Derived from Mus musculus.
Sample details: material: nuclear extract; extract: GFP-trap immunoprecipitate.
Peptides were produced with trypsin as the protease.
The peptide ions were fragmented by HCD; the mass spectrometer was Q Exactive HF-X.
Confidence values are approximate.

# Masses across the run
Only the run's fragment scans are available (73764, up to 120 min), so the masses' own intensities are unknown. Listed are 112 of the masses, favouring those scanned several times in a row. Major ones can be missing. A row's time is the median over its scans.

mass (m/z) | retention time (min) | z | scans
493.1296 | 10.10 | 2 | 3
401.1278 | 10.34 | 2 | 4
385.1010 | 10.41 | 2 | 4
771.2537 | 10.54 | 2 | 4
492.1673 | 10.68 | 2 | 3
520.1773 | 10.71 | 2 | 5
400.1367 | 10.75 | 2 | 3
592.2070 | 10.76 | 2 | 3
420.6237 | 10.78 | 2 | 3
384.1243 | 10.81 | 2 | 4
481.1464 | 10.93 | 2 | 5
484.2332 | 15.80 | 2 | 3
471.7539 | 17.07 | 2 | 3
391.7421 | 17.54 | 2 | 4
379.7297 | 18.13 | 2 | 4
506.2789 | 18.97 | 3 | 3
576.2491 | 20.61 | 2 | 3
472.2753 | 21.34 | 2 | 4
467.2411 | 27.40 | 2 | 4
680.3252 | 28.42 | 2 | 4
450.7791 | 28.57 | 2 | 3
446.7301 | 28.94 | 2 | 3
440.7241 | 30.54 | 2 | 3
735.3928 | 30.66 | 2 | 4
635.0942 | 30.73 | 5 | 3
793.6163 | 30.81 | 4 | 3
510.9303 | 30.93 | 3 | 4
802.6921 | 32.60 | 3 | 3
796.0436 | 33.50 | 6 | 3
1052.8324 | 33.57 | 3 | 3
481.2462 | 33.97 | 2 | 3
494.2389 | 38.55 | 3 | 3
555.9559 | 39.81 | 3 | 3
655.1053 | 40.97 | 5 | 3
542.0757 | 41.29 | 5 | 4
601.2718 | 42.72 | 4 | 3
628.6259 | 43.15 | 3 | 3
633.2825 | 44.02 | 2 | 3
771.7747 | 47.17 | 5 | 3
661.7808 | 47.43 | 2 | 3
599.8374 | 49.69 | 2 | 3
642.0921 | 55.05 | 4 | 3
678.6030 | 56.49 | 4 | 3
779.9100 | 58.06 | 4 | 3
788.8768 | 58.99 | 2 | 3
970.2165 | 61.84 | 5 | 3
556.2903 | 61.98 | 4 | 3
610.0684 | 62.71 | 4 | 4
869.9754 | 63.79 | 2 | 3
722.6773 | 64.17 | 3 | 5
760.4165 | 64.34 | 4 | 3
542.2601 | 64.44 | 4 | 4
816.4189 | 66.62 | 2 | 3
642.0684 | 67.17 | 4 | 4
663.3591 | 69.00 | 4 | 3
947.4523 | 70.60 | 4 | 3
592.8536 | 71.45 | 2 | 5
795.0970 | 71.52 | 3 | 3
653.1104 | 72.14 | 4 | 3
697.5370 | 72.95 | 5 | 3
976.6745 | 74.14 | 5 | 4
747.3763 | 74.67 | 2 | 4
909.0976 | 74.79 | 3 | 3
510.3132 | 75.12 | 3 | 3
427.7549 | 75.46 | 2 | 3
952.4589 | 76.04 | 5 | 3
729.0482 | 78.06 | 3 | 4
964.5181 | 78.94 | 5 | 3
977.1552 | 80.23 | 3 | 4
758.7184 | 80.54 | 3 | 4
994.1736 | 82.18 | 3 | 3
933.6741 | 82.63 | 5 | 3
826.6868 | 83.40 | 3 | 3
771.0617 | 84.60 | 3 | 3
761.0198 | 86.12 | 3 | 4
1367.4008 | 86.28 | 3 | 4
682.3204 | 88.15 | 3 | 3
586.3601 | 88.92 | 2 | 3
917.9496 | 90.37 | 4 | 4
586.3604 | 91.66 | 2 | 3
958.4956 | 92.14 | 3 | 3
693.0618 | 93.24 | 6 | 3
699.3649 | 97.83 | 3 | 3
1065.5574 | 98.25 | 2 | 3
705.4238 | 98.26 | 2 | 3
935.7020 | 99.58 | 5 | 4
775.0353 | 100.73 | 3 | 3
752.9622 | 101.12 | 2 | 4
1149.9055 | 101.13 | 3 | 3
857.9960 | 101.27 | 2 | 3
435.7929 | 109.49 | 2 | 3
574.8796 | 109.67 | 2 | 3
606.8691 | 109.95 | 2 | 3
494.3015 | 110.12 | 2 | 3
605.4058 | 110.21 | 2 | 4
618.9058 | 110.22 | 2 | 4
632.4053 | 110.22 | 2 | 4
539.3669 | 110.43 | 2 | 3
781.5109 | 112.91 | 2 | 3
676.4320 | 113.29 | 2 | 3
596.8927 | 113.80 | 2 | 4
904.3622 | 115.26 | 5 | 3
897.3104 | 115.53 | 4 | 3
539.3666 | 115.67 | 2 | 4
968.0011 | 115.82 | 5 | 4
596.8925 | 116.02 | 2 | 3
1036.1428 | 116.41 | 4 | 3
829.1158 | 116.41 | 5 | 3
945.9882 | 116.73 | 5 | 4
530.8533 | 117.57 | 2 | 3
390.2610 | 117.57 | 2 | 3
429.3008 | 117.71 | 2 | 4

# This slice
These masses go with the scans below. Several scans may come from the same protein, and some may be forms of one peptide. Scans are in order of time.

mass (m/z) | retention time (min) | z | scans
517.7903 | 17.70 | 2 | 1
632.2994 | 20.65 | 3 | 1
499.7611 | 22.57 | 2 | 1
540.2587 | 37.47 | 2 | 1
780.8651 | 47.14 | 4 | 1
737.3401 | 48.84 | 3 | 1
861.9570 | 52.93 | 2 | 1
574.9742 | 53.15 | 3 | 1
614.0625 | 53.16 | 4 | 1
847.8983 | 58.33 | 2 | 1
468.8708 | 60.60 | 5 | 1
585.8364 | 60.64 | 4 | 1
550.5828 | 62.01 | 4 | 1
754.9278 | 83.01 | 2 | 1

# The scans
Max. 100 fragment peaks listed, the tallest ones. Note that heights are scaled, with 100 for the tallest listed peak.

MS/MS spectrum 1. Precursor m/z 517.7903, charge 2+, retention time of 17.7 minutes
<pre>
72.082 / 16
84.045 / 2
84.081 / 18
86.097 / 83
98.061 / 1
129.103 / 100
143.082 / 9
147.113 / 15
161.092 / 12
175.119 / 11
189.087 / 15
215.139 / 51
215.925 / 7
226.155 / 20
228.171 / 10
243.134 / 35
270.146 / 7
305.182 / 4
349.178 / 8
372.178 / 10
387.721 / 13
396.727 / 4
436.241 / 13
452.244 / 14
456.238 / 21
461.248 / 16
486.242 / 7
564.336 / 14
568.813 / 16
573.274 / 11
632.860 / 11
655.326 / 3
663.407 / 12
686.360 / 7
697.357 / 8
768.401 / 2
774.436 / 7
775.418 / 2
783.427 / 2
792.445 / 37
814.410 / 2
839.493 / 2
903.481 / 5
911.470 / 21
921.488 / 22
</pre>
Hits:
1. IEEVKSTTK | 99%
Peak annotations: 147.11 y1 | 436.24 y4 | 564.34 y5 | 663.41 y6 | 792.45 y7 | 396.73 y7++ | 921.49 y8 | 461.25 y8++ | 243.13 b2 | 372.18 b3 | 129.10 y1-H2O | 774.44 y7-H2O | 775.42 y7-NH3 | 387.72 y7-H2O++ | 903.48 y8-H2O | 452.24 y8-H2O++ | 215.14 a2 | 228.17 internal VK | 72.08 V immonium | 84.05 E-H2O immonium | 84.08 K-NH3 immonium | 86.10 L/I immonium
Probable co-eluting peptide: STVKPKPQLSHSSR (3+, m/z 517.96): 175.12 y1 | 189.09 b2 | 486.24 y4 | 573.27 y5 | 686.36 y6 | 911.47 y8

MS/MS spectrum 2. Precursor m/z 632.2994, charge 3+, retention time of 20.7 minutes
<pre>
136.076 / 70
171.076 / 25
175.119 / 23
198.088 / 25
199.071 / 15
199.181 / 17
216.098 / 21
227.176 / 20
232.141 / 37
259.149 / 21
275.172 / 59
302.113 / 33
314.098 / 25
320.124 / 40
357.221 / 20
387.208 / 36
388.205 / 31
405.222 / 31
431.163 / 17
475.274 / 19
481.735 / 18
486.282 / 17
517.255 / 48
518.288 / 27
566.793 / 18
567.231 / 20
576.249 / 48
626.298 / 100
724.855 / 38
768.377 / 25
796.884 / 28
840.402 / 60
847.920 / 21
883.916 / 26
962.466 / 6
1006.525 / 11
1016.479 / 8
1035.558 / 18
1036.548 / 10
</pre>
Hits:
1. QSSGSTTNVASTPSDSRGR | 99%
Peak annotations: 175.12 y1 | 232.14 y2 | 475.27 y4 | 962.47 y9 | 481.74 y9++ | 517.26 y10++ | 566.79 y11++ | 724.86 y14++ | 768.38 y15++ | 796.88 y16++ | 840.40 y17++ | 883.92 y18++ | 216.10 b2 | 1016.48 y10-NH3 | 198.09 b2-H2O | 199.07 b2-NH3 | 626.30 p-H2O+++

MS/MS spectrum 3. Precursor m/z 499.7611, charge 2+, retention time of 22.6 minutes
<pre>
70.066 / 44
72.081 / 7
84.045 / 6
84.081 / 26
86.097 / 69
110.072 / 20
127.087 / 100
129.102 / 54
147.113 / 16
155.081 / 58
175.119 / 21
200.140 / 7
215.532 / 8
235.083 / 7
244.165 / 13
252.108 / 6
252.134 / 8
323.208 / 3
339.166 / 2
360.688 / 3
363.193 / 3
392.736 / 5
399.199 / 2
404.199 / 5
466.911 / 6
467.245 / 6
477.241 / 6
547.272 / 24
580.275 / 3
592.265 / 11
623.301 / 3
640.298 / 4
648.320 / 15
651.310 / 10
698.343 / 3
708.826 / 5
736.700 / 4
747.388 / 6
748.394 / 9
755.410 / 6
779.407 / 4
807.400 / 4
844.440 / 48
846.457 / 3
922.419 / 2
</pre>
Hits:
1. GPPVTPSSEK | 99%
Peak annotations: 147.11 y1 | 547.27 y5 | 648.32 y6 | 747.39 y7 | 844.44 y8 | 155.08 b2 | 252.13 b3 | 129.10 y1-H2O | 127.09 a2 | 70.07 P immonium | 72.08 V immonium | 84.05 E-H2O immonium | 84.08 K-NH3 immonium

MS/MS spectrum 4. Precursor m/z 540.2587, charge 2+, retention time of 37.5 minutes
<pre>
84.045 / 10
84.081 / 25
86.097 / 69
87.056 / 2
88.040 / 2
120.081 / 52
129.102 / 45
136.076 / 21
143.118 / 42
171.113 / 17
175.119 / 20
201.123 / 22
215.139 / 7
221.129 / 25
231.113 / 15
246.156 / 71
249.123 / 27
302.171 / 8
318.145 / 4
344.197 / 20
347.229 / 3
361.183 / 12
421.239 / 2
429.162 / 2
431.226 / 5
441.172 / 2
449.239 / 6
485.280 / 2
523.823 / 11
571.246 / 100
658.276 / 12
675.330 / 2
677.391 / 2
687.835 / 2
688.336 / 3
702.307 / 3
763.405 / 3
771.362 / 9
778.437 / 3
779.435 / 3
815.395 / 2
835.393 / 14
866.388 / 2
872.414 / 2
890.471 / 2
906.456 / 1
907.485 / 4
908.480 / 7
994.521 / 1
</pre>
Hits: unassigned

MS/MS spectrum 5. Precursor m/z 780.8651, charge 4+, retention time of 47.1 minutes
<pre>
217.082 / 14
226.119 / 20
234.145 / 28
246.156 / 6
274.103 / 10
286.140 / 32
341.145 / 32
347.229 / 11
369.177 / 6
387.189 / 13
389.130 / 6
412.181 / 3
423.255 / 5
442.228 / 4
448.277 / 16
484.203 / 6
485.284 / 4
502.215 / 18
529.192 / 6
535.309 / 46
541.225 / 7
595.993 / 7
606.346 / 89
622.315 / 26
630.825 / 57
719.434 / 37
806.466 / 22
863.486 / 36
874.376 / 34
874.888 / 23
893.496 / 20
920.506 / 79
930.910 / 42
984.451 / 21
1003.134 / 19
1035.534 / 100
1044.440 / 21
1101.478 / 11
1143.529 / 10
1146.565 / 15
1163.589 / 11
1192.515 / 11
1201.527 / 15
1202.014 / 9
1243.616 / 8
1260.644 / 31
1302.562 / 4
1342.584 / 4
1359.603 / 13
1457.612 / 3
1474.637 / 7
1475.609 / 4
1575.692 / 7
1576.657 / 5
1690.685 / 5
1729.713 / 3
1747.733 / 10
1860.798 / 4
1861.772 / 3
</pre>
Hits: unassigned

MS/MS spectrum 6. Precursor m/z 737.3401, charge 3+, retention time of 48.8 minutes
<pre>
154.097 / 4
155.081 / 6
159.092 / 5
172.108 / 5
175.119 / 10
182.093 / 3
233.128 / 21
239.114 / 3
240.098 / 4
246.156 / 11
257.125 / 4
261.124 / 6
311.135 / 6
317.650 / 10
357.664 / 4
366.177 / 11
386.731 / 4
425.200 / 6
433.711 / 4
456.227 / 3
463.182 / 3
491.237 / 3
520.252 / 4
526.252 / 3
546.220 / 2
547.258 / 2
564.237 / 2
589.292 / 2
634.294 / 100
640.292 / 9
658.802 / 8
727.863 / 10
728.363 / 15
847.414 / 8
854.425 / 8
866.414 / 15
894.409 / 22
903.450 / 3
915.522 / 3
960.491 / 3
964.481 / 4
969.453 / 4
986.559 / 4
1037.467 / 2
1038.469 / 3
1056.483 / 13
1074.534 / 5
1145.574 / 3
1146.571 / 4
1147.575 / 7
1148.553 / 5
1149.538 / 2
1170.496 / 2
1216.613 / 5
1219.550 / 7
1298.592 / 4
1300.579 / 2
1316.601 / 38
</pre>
Hits:
1. AREYNPYPYSDTINTYDK | 99%
Peak annotations: 425.20 y3 | 526.25 y4 | 640.29 y5 | 854.43 y7 | 969.45 y8 | 1056.48 y9 | 1219.55 y10 | 1316.60 y11 | 658.80 y11++ | 520.25 b4 | 634.29 b5 | 317.65 b5++ | 366.18 b6++ | 894.41 b7 | 1038.47 y9-H2O | 1298.59 y11-H2O | 357.66 b6-NH3++ | 866.41 a7 | 233.13 internal PY-CO | 261.12 internal PY | 463.18 internal PYSD

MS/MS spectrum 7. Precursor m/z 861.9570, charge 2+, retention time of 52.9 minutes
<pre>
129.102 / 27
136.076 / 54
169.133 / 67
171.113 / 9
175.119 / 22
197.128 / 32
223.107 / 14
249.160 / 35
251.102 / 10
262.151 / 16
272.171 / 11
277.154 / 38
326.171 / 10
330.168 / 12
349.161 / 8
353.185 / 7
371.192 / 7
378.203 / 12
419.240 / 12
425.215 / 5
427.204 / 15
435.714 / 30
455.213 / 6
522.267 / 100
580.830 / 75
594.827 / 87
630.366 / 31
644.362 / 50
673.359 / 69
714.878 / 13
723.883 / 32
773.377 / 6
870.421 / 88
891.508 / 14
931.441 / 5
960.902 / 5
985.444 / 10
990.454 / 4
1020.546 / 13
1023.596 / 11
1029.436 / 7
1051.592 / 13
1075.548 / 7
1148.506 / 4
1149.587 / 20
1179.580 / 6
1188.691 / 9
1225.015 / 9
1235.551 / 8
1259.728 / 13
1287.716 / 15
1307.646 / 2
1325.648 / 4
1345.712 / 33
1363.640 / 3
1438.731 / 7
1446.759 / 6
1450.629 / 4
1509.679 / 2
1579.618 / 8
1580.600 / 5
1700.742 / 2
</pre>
Hits:
1. IYTPVEESSIGKFPR | 99%
Peak annotations: 175.12 y1 | 272.17 y2 | 419.24 y3 | 891.51 y8 | 1020.55 y9 | 1149.59 y10 | 1345.71 y12 | 673.36 y12++ | 1446.76 y13 | 723.88 y13++ | 277.15 b2 | 378.20 b3 | 714.88 y13-H2O++ | 249.16 a2 | 326.17 internal PVE | 455.21 internal PVEE | 136.08 Y immonium

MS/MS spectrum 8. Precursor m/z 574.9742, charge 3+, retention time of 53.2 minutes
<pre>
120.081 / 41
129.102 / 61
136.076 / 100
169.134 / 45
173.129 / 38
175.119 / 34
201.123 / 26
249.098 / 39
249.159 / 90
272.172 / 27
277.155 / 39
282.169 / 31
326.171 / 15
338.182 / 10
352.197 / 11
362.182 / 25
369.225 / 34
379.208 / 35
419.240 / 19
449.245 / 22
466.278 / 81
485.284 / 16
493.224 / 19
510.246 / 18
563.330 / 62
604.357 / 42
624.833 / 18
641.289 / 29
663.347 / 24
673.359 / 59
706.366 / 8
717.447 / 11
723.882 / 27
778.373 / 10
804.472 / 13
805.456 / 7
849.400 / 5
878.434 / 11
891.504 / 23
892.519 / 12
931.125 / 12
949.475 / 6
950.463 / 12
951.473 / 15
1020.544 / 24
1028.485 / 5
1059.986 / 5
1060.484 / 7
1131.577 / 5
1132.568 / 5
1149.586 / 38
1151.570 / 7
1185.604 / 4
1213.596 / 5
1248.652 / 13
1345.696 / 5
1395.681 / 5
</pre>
The same neutral mass as scan 7, in a different charge state and at about the same time. Recurring here: scan 7's y1, y2, y3, y8, y9, y10, y12++ and y13++.
Hits:
1. IYTPVEESSIGKFPR | 99%
Peak annotations: 175.12 y1 | 272.17 y2 | 419.24 y3 | 604.36 y5 | 717.45 y6 | 804.47 y7 | 891.50 y8 | 1020.54 y9 | 1149.59 y10 | 1248.65 y11 | 624.83 y11++ | 673.36 y12++ | 449.25 y12+++ | 723.88 y13++ | 277.16 b2 | 1131.58 y10-H2O | 1132.57 y10-NH3 | 249.16 a2 | 173.13 internal SI-CO | 201.12 internal SI | 326.17 internal PVE | 120.08 F immonium | 136.08 Y immonium

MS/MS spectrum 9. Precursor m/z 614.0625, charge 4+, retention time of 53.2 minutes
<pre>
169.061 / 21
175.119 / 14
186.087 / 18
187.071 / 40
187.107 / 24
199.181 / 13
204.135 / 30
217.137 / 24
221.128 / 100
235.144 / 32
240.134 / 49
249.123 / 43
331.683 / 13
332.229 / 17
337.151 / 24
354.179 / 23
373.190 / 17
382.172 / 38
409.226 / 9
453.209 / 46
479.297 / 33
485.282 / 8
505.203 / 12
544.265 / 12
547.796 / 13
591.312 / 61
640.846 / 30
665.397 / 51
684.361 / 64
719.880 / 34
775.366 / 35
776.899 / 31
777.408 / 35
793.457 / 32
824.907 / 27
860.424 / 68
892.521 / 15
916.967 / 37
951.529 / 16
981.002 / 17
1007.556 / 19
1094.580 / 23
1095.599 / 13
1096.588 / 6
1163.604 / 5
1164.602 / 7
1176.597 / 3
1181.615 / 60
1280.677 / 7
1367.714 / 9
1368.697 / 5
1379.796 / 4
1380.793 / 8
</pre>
Hits:
1. TFMIQIAVLANHQNGRDTHMR | 90%
Peak annotations: 175.12 y1 | 544.27 y4 | 775.37 y13++ | 824.91 y14++ | 860.42 y15++ | 916.97 y16++ | 981.00 y17++ | 1176.60 y20++ | 249.12 b2 | 221.13 a2 | 373.19 internal MIQ
Probable co-eluting peptide: EGVNASVSSDVQSVFKGK (3+, m/z 613.31): 187.07 b2 | 204.14 y2 | 332.23 y3 | 479.30 y4 | 665.40 y6 | 793.46 y7 | 892.52 y8 | 1007.56 y9 | 1094.58 y10 | 1181.62 y11 | 1280.68 y12 | 1367.71 y13

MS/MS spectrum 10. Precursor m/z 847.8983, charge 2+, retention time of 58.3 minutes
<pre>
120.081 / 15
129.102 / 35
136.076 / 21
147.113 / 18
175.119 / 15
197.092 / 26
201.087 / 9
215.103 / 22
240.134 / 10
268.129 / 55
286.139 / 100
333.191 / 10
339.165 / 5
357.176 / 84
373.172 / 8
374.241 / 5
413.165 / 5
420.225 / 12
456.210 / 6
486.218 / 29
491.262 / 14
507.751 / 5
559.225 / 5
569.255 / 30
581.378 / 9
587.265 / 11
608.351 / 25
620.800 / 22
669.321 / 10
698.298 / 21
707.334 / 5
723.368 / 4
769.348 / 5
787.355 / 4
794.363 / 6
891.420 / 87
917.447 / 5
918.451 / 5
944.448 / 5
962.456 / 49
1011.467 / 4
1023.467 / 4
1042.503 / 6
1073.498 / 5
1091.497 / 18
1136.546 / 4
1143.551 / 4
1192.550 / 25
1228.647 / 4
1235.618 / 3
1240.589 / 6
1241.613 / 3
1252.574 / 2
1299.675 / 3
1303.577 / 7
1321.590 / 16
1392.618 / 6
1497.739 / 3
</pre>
Hits: unidentified

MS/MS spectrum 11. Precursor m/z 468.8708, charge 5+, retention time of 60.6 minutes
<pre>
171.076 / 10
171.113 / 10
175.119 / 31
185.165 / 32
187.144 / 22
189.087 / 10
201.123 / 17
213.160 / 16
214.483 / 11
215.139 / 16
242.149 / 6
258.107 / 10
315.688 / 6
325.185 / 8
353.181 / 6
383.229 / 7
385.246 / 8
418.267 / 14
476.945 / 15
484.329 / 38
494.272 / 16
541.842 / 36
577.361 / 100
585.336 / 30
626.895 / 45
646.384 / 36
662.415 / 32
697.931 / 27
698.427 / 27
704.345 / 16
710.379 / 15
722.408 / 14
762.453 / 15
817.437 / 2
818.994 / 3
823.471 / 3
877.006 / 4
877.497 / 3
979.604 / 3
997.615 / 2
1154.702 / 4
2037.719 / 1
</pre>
Hits:
1. VLSTSTDLEAAVADALKKPVRR | 90%
Peak annotations: 175.12 y1 | 484.33 y8++ | 541.84 y9++ | 577.36 y10++ | 385.25 y10+++ | 626.90 y11++ | 418.27 y11+++ | 662.42 y12++ | 697.93 y13++ | 762.45 y14++ | 818.99 y15++ | 213.16 b2 | 704.35 b7 | 817.44 b8 | 383.23 b4-H2O | 185.17 a2 | 171.08 internal ST-H2O | 171.11 internal AV | 189.09 internal ST | 201.12 internal LS | 242.15 internal AAV | 258.11 internal ADA | 698.43 y13++ M+1

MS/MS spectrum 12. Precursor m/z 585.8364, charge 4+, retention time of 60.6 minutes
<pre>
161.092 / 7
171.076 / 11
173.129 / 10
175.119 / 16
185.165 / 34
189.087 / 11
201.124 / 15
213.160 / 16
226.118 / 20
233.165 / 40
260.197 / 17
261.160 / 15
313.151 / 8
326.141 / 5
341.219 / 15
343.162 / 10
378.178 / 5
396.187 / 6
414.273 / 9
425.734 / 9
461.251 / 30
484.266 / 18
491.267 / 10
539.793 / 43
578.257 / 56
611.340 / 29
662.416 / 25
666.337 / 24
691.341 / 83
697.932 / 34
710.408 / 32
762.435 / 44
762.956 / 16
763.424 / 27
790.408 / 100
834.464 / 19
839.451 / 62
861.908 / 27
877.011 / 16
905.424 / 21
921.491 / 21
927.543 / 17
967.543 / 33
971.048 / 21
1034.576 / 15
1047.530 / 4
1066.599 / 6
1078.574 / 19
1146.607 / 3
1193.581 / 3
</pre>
The same neutral mass as scan 11, at another charge and at about the same time. Shared peaks include scan 11's b2, y1, y12++ and y13++.
Hits:
1. VLSTSTDLEAAVADALKKPVRR | 60%
2. none of these | 40%
Peak annotations: 175.12 y1 | 662.42 y12++ | 697.93 y13++ | 213.16 b2 | 185.17 a2
Probable co-eluting peptide: RYEEIVKEVSTYIK (3+, m/z 586.32): 260.20 y2 | 578.26 b4 | 611.34 y5 | 691.34 b5 | 710.41 y6 | 790.41 b6 | 839.45 y7 | 967.54 y8

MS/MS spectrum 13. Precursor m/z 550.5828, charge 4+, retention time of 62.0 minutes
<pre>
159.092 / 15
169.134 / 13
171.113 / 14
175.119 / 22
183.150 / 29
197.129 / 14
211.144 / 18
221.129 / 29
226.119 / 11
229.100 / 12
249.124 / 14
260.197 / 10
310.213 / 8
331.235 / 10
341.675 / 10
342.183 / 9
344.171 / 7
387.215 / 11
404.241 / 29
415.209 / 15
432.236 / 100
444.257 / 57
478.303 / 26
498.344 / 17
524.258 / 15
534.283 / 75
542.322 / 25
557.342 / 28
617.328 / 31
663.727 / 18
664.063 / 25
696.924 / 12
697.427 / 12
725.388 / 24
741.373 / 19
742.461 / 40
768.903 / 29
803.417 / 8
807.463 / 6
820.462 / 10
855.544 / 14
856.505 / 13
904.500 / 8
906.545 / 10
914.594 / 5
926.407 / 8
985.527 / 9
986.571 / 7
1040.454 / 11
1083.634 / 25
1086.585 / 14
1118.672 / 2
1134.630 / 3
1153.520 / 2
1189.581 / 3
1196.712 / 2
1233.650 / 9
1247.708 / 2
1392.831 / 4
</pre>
Hits:
1. LPPSLGNKPVLPMIGKLPATR | 99%
Peak annotations: 175.12 y1 | 444.26 y4 | 557.34 y5 | 742.46 y7 | 855.54 y8 | 1083.63 y10 | 542.32 y10++ | 1196.71 y11 | 1392.83 y13 | 696.92 y13++ | 663.73 y19+++ | 211.14 b2 | 404.24 b8++ | 183.15 a2 | 310.21 internal PVL | 342.18 internal LPM | 664.06 y19+++ M+1 | 697.43 y13++ M+1

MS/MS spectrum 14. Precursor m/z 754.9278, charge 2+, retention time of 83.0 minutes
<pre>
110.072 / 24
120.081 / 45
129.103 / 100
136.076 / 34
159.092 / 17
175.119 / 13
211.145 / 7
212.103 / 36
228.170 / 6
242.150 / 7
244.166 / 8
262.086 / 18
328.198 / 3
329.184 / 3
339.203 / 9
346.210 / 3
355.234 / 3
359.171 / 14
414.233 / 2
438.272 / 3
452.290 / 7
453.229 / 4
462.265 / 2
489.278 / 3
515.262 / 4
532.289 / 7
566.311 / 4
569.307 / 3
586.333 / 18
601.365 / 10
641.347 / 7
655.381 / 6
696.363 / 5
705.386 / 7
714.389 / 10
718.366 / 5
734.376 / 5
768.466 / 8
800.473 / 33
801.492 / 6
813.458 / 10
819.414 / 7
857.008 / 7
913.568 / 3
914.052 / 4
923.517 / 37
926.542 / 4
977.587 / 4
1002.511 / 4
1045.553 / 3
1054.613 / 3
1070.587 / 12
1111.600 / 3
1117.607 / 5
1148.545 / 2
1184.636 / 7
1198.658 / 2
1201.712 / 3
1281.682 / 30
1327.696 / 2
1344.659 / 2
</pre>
Hits:
1. VKPNFPFLLFMR | 99%
Peak annotations: 175.12 y1 | 453.23 y3 | 566.31 y4 | 923.52 y7 | 462.27 y7++ | 1070.59 y8 | 1184.64 y9 | 1281.68 y10 | 641.35 y10++ | 705.39 y11++ | 228.17 b2 | 586.33 b5 | 211.15 b2-NH3 | 569.31 b5-NH3 | 359.17 internal PNF | 120.08 F immonium

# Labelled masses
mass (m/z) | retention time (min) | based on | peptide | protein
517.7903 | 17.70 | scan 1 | IEEVKSTTK | Ruvbl1
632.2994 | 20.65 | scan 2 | QSSGSTTNVASTPSDSRGR | a variant or close relative of Clasp1
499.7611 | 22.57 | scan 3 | GPPVTPSSEK | Clasp1
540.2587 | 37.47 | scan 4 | unlabelled | -
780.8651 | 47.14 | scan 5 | unlabelled | -
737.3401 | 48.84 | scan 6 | AREYNPYPYSDTINTYDK | Clasp1
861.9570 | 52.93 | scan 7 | IYTPVEESSIGKFPR | Anapc10
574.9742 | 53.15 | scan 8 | IYTPVEESSIGKFPR | Anapc10
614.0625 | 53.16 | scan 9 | TFMIQIAVLANHQNGRDTHMR | Anapc10
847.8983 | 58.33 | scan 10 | unlabelled | -
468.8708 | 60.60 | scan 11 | VLSTSTDLEAAVADALKKPVRR | Clasp1
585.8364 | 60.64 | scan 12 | VLSTSTDLEAAVADALKKPVRR (uncertain) | Clasp1, if the peptide is right
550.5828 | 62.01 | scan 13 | LPPSLGNKPVLPMIGKLPATR | Gpatch8
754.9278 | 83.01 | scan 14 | VKPNFPFLLFMR | Gpatch8

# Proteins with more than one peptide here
- Scans 2, 3, 6 and 11: 4 peptides of CLIP-associating protein 1 (Clasp1, Q80TV8) or of its close relatives. Scan 12 may belong here too.
- Scans 7, 8 and 9: 2 peptides of Anaphase-promoting complex subunit 10 (Anapc10, Q8K2H6). These scans cover residues 134-154 and 158-172 of its 185 residues.
- Scans 13 and 14: 2 peptides of G patch domain-containing protein 8 (Gpatch8, A2A6A1). These scans cover residues 404-415 and 1139-1159 of its 1505 residues.